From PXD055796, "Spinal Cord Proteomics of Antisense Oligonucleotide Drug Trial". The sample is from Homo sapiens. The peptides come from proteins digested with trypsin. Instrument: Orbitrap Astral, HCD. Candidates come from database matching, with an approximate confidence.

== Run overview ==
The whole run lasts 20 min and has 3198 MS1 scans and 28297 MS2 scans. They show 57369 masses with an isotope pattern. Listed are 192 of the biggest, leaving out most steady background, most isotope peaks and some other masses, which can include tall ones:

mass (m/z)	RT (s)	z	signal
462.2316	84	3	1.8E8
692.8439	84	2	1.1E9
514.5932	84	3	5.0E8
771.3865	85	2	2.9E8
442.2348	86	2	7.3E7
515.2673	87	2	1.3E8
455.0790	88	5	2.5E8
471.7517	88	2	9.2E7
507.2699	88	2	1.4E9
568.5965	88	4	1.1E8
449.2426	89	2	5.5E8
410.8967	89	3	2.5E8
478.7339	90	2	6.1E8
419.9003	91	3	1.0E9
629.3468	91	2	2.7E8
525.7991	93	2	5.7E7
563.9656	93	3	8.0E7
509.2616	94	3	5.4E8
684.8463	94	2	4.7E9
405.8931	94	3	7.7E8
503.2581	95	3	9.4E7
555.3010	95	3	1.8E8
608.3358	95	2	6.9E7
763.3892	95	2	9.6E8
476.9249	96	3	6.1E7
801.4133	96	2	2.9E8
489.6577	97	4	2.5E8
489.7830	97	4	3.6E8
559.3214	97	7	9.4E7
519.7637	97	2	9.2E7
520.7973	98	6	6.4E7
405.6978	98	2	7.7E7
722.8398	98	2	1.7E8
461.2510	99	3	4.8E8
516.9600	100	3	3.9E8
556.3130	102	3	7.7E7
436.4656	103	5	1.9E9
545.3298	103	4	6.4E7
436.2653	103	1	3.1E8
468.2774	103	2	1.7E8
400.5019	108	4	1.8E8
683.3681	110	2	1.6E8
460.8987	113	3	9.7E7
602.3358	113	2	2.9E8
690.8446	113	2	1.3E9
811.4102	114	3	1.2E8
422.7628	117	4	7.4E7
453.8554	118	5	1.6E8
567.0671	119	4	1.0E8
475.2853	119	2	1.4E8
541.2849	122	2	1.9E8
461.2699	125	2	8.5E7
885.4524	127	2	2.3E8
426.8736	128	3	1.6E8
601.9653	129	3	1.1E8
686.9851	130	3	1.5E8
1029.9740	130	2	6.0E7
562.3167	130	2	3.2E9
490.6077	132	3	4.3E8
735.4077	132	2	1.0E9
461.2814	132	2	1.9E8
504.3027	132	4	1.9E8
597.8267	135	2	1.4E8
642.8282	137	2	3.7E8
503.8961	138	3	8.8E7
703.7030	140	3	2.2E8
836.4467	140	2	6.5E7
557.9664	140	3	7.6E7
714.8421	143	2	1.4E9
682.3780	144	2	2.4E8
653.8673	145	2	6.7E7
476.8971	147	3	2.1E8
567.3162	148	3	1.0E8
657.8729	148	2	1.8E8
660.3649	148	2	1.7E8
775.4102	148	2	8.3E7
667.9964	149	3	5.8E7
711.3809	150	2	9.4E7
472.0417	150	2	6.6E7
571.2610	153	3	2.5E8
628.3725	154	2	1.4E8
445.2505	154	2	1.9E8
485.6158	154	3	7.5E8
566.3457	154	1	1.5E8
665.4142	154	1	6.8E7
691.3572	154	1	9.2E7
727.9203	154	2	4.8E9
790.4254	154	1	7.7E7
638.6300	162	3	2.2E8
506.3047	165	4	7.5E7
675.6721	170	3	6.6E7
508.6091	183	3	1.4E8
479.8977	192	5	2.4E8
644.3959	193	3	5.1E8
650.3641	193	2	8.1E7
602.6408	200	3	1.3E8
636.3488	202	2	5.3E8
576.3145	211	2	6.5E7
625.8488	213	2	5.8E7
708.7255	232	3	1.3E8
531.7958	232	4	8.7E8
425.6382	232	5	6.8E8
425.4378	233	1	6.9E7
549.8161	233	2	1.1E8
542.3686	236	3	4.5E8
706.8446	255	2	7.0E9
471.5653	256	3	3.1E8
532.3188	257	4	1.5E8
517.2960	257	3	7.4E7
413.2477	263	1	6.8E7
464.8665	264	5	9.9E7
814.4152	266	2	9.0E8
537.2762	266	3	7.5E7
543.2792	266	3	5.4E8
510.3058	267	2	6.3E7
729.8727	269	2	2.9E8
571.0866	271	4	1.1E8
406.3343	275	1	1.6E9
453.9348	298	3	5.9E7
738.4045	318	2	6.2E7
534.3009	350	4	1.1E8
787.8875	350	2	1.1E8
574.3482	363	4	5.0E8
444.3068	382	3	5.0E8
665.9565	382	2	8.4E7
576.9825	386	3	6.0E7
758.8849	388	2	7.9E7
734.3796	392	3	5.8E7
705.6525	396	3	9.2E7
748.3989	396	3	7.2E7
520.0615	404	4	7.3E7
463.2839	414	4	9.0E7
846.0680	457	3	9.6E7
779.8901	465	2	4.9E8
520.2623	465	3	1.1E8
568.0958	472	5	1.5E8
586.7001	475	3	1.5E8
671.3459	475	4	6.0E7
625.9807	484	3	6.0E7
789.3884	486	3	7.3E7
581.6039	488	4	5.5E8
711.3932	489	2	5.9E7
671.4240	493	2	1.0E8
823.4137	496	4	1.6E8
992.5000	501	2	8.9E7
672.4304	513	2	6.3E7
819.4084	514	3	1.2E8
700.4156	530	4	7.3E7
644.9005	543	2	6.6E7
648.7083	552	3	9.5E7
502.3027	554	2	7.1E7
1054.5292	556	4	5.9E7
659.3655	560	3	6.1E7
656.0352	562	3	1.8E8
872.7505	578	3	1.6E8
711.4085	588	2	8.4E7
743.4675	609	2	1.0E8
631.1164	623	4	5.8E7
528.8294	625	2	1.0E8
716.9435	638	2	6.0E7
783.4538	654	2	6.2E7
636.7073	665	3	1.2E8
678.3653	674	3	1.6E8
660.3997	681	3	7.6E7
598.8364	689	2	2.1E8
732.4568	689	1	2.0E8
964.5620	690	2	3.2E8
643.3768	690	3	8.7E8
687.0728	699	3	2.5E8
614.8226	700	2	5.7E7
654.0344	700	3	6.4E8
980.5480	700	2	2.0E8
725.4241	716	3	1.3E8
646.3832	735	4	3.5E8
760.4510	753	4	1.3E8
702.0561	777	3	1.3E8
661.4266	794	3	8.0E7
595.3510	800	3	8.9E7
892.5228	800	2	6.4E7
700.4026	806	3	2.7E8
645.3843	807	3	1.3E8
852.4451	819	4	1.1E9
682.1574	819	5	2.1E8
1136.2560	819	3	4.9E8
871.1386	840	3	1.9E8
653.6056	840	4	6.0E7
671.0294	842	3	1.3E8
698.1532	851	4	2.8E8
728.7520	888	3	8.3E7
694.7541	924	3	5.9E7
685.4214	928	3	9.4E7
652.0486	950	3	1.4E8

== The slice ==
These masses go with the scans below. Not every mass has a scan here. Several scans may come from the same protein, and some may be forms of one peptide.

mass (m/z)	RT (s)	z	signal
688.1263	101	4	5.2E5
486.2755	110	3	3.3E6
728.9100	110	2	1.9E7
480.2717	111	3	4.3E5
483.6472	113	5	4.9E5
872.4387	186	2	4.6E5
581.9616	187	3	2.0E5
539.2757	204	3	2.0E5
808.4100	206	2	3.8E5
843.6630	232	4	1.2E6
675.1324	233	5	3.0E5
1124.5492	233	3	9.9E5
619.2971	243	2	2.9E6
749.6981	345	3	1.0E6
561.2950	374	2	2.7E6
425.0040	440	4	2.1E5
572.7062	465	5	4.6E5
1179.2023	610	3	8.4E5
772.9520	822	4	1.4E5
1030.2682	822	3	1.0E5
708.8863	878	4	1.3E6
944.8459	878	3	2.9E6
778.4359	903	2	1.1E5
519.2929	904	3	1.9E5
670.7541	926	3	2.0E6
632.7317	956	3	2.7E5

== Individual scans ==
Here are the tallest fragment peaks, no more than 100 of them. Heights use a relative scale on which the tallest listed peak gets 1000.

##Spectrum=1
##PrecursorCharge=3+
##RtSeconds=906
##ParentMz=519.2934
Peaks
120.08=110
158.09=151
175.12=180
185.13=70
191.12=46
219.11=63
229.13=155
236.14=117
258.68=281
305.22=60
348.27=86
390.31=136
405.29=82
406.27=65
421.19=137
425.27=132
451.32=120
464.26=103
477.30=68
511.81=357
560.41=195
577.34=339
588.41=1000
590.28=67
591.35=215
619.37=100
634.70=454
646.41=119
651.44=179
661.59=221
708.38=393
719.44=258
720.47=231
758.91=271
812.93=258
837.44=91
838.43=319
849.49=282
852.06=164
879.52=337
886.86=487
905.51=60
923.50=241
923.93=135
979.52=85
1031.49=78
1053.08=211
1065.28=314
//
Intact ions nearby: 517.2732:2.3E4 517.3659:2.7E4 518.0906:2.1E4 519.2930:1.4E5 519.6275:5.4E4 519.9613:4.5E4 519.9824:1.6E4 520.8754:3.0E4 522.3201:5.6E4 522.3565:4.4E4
Fragment ions: 588.41 = b3, 708.38 = y6, 577.34 = y5, 719.44 = b4, 560.41 = a3, 175.12 = y1, 229.13 = y2-NH3, 158.09 = y1-NH3, 390.31 = a1, 120.08 = immonium F, 464.26 = y4, 837.44 = y7, 979.52 = b6, 305.22 = intact tag
Call: (tmtpro)-LGLMEMIAFAR 99%

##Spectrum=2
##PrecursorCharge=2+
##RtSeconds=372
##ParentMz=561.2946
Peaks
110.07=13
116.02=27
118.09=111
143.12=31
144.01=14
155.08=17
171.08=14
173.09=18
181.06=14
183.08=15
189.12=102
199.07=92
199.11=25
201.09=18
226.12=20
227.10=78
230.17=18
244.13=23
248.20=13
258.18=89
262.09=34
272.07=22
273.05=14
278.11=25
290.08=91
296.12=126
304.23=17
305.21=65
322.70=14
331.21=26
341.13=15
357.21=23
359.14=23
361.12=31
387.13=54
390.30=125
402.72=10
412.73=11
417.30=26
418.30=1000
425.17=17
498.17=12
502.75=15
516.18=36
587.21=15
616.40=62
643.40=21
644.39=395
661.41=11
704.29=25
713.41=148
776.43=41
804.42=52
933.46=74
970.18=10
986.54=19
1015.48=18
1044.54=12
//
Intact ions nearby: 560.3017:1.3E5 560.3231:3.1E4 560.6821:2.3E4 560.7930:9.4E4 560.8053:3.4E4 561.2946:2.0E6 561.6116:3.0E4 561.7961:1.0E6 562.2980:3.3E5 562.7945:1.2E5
Fragment ions: 418.30 = b1, 644.39 = b3, 390.30 = a1, 118.09 = y1, 189.12 = y2, 290.08 = int. EC(cam), 227.10 = int. PE, 933.46 = b5, 305.21 = intact tag, 616.40 = a3, 387.13 = int. PEC(cam), 804.42 = b4, 776.43 = a4, 516.18 = int. PEC(cam)E, 262.09 = int. EC(cam)-CO, 361.12 = int. C(cam)EA, 199.11 = int. PE-CO, 704.29 = y6, 272.07 = int. EC(cam)-H2O, 173.09 = int. EA-CO, 201.09 = int. EA, 587.21 = int. PEC(cam)EA, 183.08 = int. EA-H2O
Call: (tmtpro)-LPEC(cam)EAV 95%

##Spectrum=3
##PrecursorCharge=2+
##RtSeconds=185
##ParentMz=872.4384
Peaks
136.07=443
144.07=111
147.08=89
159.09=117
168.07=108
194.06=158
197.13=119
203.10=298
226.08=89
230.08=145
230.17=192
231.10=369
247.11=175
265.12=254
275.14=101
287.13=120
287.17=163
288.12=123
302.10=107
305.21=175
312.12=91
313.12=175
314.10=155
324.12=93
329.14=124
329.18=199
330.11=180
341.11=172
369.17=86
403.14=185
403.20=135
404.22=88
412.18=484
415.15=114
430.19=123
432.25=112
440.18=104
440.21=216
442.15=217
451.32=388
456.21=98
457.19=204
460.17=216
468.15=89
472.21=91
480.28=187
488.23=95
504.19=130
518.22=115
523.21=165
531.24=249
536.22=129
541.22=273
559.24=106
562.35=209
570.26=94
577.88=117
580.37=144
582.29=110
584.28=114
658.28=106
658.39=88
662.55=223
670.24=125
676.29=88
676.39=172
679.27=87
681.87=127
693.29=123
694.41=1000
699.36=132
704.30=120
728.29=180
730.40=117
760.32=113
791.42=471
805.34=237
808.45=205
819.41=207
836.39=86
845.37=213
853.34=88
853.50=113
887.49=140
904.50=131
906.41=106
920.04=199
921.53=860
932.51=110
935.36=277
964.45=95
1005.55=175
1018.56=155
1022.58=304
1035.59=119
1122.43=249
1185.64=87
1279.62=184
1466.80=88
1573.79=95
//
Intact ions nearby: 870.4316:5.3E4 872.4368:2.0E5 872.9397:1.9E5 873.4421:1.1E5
Fragment ions: 694.41 = y3, 921.53 = y5, 791.42 = y4-NH3, 136.07 = immonium Y, 451.32 = y1, 231.10 = b2, 1022.58 = y6, 203.10 = a2, 541.22 = b6-H2O, 531.24 = a6, 805.34 = b8-H2O, 442.15 = b5-H2O, 460.17 = b5, 562.35 = y2-H2O, 808.45 = y4, 329.18 = int. TLN, 403.14 = b4, 305.21 = intact tag, 1005.55 = y6-NH3, 676.39 = y3-H2O, 230.08 = int. GDG, 580.37 = y2, 904.50 = y5-NH3, 288.12 = b3, 704.30 = b7-H2O, 302.10 = int. EGD, 559.24 = b6, 1185.64 = y7
Call: TEGDGVYTLNNEK(tmtpro) 99%

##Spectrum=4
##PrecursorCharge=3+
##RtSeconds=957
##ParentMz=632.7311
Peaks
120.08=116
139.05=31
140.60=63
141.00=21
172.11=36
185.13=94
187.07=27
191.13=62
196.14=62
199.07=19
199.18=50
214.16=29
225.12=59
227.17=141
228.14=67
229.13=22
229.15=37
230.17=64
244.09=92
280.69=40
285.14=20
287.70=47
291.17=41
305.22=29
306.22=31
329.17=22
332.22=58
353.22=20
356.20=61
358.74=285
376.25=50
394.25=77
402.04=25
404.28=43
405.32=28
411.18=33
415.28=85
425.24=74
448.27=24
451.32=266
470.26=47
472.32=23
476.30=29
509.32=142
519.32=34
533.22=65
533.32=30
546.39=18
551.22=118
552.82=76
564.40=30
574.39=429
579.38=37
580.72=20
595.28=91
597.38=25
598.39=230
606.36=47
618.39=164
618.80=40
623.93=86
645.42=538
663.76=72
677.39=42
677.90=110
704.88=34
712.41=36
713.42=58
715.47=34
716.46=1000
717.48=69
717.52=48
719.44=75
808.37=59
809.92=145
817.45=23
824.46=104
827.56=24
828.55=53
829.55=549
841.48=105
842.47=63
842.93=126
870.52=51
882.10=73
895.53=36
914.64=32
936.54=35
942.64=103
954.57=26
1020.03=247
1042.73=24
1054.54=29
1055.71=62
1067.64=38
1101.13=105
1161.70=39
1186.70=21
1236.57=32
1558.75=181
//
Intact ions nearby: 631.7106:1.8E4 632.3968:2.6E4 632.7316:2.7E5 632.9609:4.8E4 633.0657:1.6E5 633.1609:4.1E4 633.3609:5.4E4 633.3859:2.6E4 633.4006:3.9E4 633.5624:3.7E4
Fragment ions: 716.46 = b5, 829.55 = b6, 645.42 = b4, 574.39 = b3, 451.32 = y1, 598.39 = y2, 227.17 = int. LI, 120.08 = immonium F, 841.48 = y4, 824.46 = y4-NH3, 942.64 = b7, 185.13 = int. LA, 244.09 = int. QD, 1055.71 = b8, 713.42 = y3, 199.18 = int. LI-CO, 470.26 = int. IIQD, 404.28 = b1, 1067.64 = y6, 936.54 = y5-H2O, 914.64 = a7, 305.22 = intact tag, 954.57 = y5, 546.39 = a3
Call: (tmtpro)-VGLAALIIQDFK(tmtpro) 99%

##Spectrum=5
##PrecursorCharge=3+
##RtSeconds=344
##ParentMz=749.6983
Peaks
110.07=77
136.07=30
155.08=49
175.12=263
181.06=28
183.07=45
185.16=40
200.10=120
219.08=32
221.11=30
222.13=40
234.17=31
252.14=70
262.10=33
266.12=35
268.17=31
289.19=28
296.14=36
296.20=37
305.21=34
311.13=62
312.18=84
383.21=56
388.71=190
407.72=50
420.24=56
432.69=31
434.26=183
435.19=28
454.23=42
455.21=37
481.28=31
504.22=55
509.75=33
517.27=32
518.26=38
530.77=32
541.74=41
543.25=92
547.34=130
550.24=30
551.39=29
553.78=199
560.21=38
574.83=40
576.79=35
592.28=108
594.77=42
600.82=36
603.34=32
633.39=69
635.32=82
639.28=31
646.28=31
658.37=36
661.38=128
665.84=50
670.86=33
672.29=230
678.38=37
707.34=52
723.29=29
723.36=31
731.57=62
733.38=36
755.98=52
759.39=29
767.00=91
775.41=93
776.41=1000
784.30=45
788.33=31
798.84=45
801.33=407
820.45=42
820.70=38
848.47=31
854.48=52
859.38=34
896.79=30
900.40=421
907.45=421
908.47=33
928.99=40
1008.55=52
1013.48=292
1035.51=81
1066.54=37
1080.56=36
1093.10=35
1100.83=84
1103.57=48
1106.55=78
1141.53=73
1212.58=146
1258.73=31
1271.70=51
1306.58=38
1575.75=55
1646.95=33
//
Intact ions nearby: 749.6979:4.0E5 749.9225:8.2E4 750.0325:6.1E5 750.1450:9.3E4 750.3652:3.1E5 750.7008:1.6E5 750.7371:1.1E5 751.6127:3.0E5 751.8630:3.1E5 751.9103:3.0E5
Fragment ions: 776.41 = b4, 900.40 = y7, 907.45 = b5, 801.33 = y6, 1013.48 = y8, 175.12 = y1, 672.29 = y5, 434.26 = b1, 1212.58 = y10, 547.34 = b2, 661.38 = b3, 200.10 = int. QA, 543.25 = y4, 312.18 = y2, 1035.51 = b6, 1106.55 = b7, 110.07 = immonium H, 1141.53 = y9, 633.39 = a3, 383.21 = y3, 784.30 = y6-NH3, 305.21 = intact tag, 759.39 = b4-NH3
Call: (tmtpro)-ELNDMQAQLVEEC(cam)AHR 99%

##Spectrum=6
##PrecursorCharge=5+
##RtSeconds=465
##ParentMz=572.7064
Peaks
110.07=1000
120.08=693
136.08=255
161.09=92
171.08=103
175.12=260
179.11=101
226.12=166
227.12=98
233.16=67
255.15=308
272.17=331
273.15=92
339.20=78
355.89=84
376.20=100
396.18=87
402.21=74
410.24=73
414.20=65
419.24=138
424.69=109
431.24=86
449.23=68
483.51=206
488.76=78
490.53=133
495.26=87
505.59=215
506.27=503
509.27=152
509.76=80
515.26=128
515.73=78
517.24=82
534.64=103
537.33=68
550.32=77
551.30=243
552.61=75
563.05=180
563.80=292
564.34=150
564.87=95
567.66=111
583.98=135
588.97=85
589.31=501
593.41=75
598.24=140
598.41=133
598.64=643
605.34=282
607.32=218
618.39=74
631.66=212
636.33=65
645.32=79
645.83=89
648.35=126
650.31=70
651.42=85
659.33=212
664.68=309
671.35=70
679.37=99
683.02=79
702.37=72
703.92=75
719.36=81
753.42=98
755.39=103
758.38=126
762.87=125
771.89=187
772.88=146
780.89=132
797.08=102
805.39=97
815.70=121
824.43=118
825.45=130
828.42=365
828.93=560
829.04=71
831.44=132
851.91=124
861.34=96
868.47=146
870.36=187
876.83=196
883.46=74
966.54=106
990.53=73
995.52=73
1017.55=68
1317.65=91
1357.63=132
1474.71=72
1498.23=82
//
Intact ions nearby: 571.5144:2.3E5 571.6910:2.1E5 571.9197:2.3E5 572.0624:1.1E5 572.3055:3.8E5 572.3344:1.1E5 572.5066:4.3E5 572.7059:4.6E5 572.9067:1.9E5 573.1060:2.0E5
Fragment ions: 110.07 = immonium H, 120.08 = immonium F, 828.93 = b10++ 13C, 506.27 = y4, 589.31 = y5-H2O, 828.42 = b10++, 272.17 = y2, 255.15 = y2-NH3, 605.34 = b2, 175.12 = y1, 136.08 = immonium Y, 607.32 = y5, 659.33 = b7++, 771.89 = b9++, 509.27 = b5++, 419.24 = y3, 762.87 = b9-H2O++, 966.54 = y8, 1317.65 = b7, 552.61 = b10+++, 402.21 = y3-NH3, 650.31 = b7-H2O++
Call: (tmtpro)-HYFHQHYPQLHVVLFTSFPR with an M+2 precursor 99%

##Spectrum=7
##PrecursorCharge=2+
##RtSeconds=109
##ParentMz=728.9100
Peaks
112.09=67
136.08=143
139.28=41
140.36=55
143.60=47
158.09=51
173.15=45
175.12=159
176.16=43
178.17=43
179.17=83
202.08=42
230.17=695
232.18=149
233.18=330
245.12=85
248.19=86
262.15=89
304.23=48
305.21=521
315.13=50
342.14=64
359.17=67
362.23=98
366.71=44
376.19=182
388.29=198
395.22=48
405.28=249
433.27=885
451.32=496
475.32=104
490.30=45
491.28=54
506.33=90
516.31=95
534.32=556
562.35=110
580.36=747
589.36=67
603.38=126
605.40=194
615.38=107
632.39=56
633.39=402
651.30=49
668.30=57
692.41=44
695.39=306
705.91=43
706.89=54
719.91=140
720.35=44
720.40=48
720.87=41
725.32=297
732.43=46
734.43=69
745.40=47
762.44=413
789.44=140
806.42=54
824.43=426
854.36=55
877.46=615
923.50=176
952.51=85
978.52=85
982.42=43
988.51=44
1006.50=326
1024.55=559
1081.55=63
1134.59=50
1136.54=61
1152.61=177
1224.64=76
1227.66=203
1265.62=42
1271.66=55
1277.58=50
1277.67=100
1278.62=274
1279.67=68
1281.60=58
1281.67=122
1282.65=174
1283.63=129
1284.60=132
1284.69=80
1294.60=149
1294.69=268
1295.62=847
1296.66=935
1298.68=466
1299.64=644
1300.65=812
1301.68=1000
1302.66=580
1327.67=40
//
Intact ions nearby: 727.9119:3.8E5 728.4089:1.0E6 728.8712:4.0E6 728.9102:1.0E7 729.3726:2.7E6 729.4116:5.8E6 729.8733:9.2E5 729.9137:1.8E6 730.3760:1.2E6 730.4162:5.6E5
Fragment ions: 433.27 = b1, 580.36 = y2, 877.46 = b5, 1024.55 = y6, 534.32 = b2, 305.21 = intact tag, 451.32 = y1, 824.43 = y4, 762.44 = b4, 633.39 = b3, 1006.50 = b6, 695.39 = y3, 405.28 = a1, 605.40 = a3, 923.50 = y5, 719.91 = p-H2O++, 562.35 = y2-H2O, 615.38 = b3-H2O, 516.31 = b2-H2O, 506.33 = a2, 734.43 = a4, 806.42 = y4-H2O, 720.40 = p-NH3++, 745.40 = b4-NH3
Call: (tmtpro)-QTVEDEK(tmtpro) 99%

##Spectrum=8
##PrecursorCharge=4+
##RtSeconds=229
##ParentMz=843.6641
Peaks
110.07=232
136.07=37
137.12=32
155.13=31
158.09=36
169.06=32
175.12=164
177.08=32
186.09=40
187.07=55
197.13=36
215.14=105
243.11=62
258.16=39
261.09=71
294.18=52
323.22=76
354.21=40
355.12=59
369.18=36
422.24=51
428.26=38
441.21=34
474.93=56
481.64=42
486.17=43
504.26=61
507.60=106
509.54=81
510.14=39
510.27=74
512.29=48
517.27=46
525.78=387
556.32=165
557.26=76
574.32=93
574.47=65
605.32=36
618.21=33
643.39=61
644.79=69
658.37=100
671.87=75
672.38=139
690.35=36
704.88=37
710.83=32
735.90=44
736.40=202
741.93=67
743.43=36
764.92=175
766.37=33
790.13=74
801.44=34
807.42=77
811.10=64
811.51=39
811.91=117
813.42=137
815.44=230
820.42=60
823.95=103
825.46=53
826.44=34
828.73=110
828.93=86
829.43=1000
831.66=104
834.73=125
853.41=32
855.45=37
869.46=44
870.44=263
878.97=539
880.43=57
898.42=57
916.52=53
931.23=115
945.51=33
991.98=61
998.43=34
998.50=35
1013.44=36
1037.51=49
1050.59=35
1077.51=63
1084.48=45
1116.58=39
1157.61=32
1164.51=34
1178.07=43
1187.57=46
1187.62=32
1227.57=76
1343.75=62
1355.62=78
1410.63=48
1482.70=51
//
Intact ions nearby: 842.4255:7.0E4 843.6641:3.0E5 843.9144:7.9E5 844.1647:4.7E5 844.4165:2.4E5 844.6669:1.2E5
Fragment ions: 829.43 = b12++, 878.97 = b13++, 525.78 = b6++, 870.44 = y9, 736.40 = b10++, 764.92 = b11++, 556.32 = y5, 672.38 = b9++, 813.42 = y8, 215.14 = y2, 574.32 = b7++, 1355.62 = y14, 1227.57 = y12, 261.09 = int. ME, 1343.75 = b9, 243.11 = int. NQ, 820.42 = b12-H2O++, 187.07 = int. GE, 294.18 = int. PPV, 422.24 = int. PPVQ, 1037.51 = b16++, 517.27 = b6-NH3++, 1187.57 = b19++, 354.21 = y3-NH3, 428.26 = y4, 136.07 = immonium Y, 197.13 = y2-H2O, 998.50 = y10, 169.06 = int. GE-H2O, 853.41 = y9-NH3
Call: (tmtpro)-RPQYSNPPVQGEVMEGADNQGAGEQGRPV 98%

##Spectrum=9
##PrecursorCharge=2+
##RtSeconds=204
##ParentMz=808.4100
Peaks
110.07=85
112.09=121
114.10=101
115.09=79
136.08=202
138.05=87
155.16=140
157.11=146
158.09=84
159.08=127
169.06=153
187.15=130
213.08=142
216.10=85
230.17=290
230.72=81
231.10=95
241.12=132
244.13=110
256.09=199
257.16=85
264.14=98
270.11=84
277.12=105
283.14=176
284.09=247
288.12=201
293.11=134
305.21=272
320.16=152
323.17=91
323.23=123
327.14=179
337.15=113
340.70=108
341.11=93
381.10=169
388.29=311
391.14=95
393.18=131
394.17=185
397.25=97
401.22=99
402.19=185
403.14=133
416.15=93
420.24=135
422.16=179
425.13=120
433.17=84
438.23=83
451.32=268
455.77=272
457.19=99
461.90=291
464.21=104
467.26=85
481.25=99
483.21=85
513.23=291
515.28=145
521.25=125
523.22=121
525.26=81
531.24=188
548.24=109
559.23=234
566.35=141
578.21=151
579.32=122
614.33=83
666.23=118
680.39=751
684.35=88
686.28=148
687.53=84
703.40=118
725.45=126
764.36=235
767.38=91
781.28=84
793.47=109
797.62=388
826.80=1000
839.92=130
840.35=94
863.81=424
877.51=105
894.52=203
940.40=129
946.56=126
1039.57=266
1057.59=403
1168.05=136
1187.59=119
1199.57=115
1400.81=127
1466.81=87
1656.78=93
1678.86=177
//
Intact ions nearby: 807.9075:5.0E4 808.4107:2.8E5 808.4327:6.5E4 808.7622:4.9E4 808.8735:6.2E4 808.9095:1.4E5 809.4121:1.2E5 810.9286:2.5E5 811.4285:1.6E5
Fragment ions: 680.39 = y3, 1057.59 = y6, 305.21 = intact tag, 451.32 = y1, 1039.57 = y6-H2O, 559.23 = b6, 894.52 = y5, 136.08 = immonium Y, 288.12 = b3, 320.16 = int. GVY, 213.08 = b2-H2O, 566.35 = y2, 403.14 = b4, 793.47 = y4, 231.10 = b2, 684.35 = y10-H2O++, 270.11 = b3-H2O
Call: TEGDGVYTLNDK(tmtpro) 99%

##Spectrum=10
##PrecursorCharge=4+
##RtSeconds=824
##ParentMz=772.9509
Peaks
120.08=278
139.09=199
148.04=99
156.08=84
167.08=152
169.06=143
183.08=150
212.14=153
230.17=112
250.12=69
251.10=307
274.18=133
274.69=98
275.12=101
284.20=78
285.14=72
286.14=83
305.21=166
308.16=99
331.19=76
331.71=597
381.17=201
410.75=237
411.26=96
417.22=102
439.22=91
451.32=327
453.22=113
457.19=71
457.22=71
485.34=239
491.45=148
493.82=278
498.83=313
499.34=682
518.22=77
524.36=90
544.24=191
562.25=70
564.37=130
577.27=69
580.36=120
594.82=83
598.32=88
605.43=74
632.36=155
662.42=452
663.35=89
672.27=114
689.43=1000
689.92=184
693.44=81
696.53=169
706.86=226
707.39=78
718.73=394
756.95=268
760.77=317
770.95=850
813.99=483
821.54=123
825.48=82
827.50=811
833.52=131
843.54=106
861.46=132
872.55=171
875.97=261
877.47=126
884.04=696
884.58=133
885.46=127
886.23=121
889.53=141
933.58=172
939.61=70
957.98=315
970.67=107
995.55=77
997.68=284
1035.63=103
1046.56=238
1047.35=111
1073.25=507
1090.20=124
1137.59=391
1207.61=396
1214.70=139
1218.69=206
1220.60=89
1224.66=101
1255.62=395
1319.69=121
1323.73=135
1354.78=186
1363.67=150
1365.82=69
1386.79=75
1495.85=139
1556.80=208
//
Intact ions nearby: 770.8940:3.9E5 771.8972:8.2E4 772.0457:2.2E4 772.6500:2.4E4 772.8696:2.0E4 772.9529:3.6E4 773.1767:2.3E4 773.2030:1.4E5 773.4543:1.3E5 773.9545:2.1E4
Fragment ions: 689.43 = b7++, 770.95 = b8++, 827.50 = b9++, 884.04 = b10++, 499.34 = b3++, 331.71 = y3++, 662.42 = y3, 451.32 = y1, 997.68 = b3, 120.08 = immonium F, 1046.56 = y16++, 381.17 = int. PPGE, 544.24 = int. PPGEY, 933.58 = b11++, 305.21 = intact tag, 884.58 = b2, 286.14 = int. PST, 562.25 = int. PSTFE
Call: (tmtpro)-FK(tmtpro)LPPGEYILVPSTFEPNK(tmtpro) 98%

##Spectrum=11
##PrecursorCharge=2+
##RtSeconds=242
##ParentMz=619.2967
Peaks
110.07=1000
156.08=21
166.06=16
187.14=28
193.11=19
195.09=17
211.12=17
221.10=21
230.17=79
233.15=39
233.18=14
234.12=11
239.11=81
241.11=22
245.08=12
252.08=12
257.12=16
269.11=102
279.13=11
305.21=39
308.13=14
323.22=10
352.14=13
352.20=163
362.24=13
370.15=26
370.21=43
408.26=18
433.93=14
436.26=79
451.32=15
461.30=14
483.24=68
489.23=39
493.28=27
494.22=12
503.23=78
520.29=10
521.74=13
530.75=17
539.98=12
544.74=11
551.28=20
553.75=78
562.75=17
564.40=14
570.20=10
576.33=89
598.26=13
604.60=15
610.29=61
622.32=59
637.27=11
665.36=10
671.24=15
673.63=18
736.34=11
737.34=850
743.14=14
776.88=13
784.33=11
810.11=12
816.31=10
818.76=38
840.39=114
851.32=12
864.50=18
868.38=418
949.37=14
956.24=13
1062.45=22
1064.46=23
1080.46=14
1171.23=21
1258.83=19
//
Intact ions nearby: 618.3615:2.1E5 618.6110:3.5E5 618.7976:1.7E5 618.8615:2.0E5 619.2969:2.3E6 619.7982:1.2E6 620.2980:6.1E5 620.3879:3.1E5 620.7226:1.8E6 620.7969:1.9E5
Fragment ions: 110.07 = immonium H, 737.34 = b4, 868.38 = b5, 352.20 = y3-H2O, 840.39 = a5, 269.11 = int. MH, 239.11 = int. HT, 436.26 = b1, 503.23 = b6++, 553.75 = b7++, 483.24 = y4-H2O, 610.29 = p-H2O++, 622.32 = b3, 370.21 = y3, 233.15 = y2, 305.21 = intact tag, 493.28 = b2, 370.15 = int. MHT, 241.11 = int. MH-CO, 221.10 = int. HT-H2O, 408.26 = a1, 211.12 = int. HT-CO, 598.26 = y5-H2O, 352.14 = int. MHT-H2O, 494.22 = b6-H2O++, 544.74 = b7-H2O++, 784.33 = y7-H2O
Call: (tmtpro)-MGEDMHTI 99%

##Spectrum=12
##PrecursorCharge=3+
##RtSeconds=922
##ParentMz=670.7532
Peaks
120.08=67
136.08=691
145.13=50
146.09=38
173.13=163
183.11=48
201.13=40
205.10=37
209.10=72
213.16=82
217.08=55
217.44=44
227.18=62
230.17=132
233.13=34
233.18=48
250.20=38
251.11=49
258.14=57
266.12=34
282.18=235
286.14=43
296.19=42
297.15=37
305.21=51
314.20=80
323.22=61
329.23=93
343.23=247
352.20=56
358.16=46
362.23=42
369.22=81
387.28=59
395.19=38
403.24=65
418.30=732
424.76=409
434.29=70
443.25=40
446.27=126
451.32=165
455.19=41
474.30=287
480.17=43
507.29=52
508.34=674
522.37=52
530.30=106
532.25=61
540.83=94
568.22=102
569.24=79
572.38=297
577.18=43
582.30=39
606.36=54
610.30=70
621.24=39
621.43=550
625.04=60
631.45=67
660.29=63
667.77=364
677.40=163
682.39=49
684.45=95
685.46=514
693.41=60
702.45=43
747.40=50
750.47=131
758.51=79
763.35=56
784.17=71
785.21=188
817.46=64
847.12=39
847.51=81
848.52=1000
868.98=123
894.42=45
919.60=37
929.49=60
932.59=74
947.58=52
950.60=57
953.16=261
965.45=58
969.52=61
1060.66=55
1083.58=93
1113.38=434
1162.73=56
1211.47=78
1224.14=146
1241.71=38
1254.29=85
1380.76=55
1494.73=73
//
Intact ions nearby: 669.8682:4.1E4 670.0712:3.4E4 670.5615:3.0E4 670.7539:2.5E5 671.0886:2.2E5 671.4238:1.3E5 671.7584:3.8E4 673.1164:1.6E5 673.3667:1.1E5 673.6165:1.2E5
Fragment ions: 848.52 = b5, 418.30 = b1, 136.08 = immonium Y, 508.34 = y2, 621.43 = y3, 685.46 = b4, 572.38 = b3, 451.32 = y1, 750.47 = y4, 530.30 = int. PGIYV, 213.16 = int. VL, 932.59 = y6-H2O, 434.29 = y1-NH3, 950.60 = y6, 1162.73 = y8, 1060.66 = b7, 947.58 = b6, 305.21 = intact tag, 443.25 = int. LSLE, 919.60 = a6
Call: (tmtpro)-IPGIYVLSLEIGK(tmtpro) 99%

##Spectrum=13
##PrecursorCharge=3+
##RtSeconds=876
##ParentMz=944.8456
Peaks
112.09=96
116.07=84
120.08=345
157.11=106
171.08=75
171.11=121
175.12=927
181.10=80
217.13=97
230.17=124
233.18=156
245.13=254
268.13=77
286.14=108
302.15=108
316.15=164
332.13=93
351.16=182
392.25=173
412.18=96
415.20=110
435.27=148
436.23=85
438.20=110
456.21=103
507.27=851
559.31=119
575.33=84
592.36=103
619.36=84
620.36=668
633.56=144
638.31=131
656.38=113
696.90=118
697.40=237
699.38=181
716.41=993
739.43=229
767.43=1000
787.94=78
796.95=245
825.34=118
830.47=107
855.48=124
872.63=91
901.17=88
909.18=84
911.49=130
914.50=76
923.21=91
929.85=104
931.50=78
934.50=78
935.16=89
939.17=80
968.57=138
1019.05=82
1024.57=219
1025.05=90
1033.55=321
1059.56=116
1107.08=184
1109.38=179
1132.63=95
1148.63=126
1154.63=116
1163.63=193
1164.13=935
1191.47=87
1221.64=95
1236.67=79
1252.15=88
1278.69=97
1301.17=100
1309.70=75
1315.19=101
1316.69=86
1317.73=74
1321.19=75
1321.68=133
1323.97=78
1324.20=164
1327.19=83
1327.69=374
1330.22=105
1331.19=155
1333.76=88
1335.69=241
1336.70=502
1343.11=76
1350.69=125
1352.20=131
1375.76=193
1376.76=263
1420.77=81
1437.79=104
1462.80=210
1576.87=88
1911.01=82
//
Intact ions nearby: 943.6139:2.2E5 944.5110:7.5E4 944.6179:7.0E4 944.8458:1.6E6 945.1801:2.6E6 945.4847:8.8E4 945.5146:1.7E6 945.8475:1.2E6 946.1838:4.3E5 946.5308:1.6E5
Fragment ions: 767.43 = b4, 716.41 = y6, 175.12 = y1, 507.27 = b2, 620.36 = b3, 120.08 = immonium F, 1033.55 = y18++, 1376.76 = y11-NH3 13C, 245.13 = int. FP, 796.95 = y13++, 1335.69 = b10-H2O, 739.43 = a4, 1024.57 = y18-H2O++, 1462.80 = y12-NH3, 1163.63 = y20++, 1375.76 = y11-NH3, 1107.08 = y19++, 699.38 = y6-NH3, 392.25 = b1, 435.27 = y3, 968.57 = y8-NH3, 1321.68 = b21-NH3++ 13C, 855.48 = y7-NH3, 696.90 = y11++, 1154.63 = y20-H2O++, 286.14 = int. PTS, 157.11 = y1-H2O, 592.36 = a3, 217.13 = int. FP-CO, 1278.69 = y10-NH3, 112.09 = immonium R-NH3, 1025.05 = y18-NH3++, 619.36 = y5, 939.17 = p-NH3+++, 934.50 = y16++, 787.94 = y13-H2O++, 268.13 = int. PTS-H2O, 1321.19 = b21-NH3++
Call: (tmtpro)-SDLFPTSTSLSPFYLRPPSFLR 99%

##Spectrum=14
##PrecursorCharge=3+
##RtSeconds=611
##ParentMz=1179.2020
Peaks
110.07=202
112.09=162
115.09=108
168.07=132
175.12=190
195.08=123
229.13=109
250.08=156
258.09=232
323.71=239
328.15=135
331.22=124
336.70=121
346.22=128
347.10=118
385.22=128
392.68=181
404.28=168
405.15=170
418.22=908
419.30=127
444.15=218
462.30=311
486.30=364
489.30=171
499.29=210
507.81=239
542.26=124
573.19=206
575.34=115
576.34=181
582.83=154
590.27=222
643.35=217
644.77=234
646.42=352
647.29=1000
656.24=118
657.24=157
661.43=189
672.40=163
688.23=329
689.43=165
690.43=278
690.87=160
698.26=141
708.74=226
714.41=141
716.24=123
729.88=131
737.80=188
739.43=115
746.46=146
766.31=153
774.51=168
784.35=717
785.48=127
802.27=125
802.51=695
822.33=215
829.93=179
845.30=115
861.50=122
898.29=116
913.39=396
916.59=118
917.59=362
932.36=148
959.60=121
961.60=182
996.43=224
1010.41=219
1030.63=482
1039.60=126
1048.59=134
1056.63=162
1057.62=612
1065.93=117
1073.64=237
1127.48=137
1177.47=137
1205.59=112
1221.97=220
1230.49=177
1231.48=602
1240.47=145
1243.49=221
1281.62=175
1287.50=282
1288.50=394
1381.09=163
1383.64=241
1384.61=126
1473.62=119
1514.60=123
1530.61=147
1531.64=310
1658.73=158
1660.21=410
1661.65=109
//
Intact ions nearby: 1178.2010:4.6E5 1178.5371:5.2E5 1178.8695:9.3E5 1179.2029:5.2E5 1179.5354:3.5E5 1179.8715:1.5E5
Fragment ions: -
Call: unassigned

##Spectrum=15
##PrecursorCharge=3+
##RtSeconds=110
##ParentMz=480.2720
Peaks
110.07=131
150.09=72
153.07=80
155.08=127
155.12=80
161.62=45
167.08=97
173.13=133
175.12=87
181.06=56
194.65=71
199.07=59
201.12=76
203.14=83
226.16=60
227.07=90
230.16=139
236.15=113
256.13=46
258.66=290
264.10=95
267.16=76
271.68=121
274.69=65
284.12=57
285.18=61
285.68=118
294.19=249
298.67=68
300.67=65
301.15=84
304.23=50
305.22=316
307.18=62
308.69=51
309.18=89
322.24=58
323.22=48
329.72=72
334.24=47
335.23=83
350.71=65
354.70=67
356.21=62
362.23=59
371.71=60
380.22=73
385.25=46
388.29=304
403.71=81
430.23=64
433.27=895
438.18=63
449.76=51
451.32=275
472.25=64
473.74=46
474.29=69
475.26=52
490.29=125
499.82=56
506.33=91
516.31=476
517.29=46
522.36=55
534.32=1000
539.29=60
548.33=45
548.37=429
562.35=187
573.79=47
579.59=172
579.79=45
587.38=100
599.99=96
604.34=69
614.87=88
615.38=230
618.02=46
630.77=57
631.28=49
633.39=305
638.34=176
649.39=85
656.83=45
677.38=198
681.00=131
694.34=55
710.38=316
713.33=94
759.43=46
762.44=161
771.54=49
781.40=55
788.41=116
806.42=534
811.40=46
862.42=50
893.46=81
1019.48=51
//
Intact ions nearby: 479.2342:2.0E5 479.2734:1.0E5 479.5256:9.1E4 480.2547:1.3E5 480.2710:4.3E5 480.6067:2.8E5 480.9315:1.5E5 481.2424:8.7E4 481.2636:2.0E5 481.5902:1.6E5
Compared with scan 7, this peptide measures about 18.01 Da lighter. The peaks in common include scan 7's b1, b2, b3, b4 and y1. Moved by the same mass: that scan's y2 to 562.35, y3 to 677.38, y4 to 806.42.
Fragment ions: 534.32 = b2, 433.27 = b1, 806.42 = y4, 516.31 = b2-H2O, 305.22 = intact tag, 633.39 = b3, 451.32 = y1, 615.38 = b3-H2O, 677.38 = y3, 562.35 = y2, 762.44 = b4, 788.41 = y4-H2O, 506.33 = a2, 403.71 = y4++, 226.16 = y1++, 517.29 = b2-NH3
Call: (tmtpro)-QTVEDE(-h2o)K(tmtpro) 50% or (tmtpro)-QTVED(-h2o)EK(tmtpro) 40%

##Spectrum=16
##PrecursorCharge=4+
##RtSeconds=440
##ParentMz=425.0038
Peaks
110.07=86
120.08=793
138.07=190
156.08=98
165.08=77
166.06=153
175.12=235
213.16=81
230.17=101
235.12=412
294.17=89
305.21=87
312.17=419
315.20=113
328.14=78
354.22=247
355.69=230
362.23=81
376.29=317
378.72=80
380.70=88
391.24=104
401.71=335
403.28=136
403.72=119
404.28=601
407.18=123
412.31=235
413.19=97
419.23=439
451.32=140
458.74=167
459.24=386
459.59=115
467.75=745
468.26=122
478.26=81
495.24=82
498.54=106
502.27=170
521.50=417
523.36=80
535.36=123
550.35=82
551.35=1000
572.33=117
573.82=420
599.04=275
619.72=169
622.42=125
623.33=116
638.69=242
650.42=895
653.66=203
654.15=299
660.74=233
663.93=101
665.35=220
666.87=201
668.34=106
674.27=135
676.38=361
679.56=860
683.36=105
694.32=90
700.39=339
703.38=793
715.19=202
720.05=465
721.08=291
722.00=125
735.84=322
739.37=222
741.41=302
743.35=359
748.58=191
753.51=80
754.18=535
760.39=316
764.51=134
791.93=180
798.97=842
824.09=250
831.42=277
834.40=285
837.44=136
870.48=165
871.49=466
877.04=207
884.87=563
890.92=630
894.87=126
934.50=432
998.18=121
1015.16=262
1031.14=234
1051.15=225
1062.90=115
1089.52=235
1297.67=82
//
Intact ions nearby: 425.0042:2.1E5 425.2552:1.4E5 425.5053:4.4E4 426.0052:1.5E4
Fragment ions: 551.35 = b2, 650.42 = b3, 120.08 = immonium F, 467.75 = y7++, 404.28 = b1, 419.23 = y6++, 934.50 = y7, 573.82 = y9++, 312.17 = y7+++, 459.24 = y7-NH3++, 700.39 = y5, 376.29 = a1, 760.39 = int. PHQFIH, 175.12 = y1, 837.44 = y6, 622.42 = a3, 572.33 = y4, 623.33 = int. PHQFI, 683.36 = y5-NH3, 413.19 = int. HQF, 294.17 = y2-H2O, 305.21 = intact tag, 110.07 = immonium H
Call: (tmtpro)-VFVIPHQFIHR 99%

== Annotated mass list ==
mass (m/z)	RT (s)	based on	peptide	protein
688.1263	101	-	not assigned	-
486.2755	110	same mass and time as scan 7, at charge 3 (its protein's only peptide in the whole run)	(tmtpro)-QTVEDEK(tmtpro)	HSPA2 (rests on one peptide)
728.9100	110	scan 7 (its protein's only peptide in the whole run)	(tmtpro)-QTVEDEK(tmtpro)	HSPA2 (rests on one peptide)
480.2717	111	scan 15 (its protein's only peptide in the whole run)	(tmtpro)-QTVEDE(-h2o)K(tmtpro) (site uncertain)	HSPA2 (rests on one peptide)
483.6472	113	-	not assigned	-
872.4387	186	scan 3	TEGDGVYTLNNEK(tmtpro)	HP
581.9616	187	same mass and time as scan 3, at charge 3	TEGDGVYTLNNEK(tmtpro)	HP
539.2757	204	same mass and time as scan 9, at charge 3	TEGDGVYTLNDK(tmtpro)	HP (or a close relative)
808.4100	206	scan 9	TEGDGVYTLNDK(tmtpro)	HP (or a close relative)
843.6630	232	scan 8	(tmtpro)-RPQYSNPPVQGEVMEGADNQGAGEQGRPV	YBX1
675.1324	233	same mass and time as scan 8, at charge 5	(tmtpro)-RPQYSNPPVQGEVMEGADNQGAGEQGRPV	YBX1
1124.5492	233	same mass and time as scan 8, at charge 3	(tmtpro)-RPQYSNPPVQGEVMEGADNQGAGEQGRPV	YBX1
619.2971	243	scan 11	(tmtpro)-MGEDMHTI	CAPN2
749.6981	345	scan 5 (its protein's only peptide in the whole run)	(tmtpro)-ELNDMQAQLVEEC(cam)AHR	ROCK1 (rests on one peptide)
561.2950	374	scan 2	(tmtpro)-LPEC(cam)EAV	HP (or a close relative)
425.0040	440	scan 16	(tmtpro)-VFVIPHQFIHR	GPD1L
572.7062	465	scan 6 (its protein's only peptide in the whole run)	(tmtpro)-HYFHQHYPQLHVVLFTSFPR with an M+2 precursor	GNL1 (rests on one peptide)
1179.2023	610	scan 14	not assigned	-
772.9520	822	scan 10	(tmtpro)-FK(tmtpro)LPPGEYILVPSTFEPNK(tmtpro)	CAPN2
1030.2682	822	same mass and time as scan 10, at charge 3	(tmtpro)-FK(tmtpro)LPPGEYILVPSTFEPNK(tmtpro)	CAPN2
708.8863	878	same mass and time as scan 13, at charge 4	(tmtpro)-SDLFPTSTSLSPFYLRPPSFLR	CRYAB
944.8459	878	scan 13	(tmtpro)-SDLFPTSTSLSPFYLRPPSFLR	CRYAB
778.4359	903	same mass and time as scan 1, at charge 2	(tmtpro)-LGLMEMIAFAR	GPD1L
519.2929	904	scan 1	(tmtpro)-LGLMEMIAFAR	GPD1L
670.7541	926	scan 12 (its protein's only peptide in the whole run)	(tmtpro)-IPGIYVLSLEIGK(tmtpro)	PPT1 (rests on one peptide)
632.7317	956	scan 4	(tmtpro)-VGLAALIIQDFK(tmtpro)	RARS2

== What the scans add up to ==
- Scans 1 and 16: 2 peptides of Glycerol-3-phosphate dehydrogenase 1-like protein (GPD1L, Q8N335). These scans cover residues 92-102 and 232-242 of its 351 residues.
- Scans 2, 3 and 9: 3 peptides of Haptoglobin (HP, P00738). These scans cover residues 60-71, 119-131 and 142-148 of its 406 residues. 2 of the peptides could also come from a close relative.
- Scans 10 and 11: 2 peptides of Calpain-2 catalytic subunit (CAPN2, P17655). These scans cover residues 422-429 and 475-493 of its 700 residues.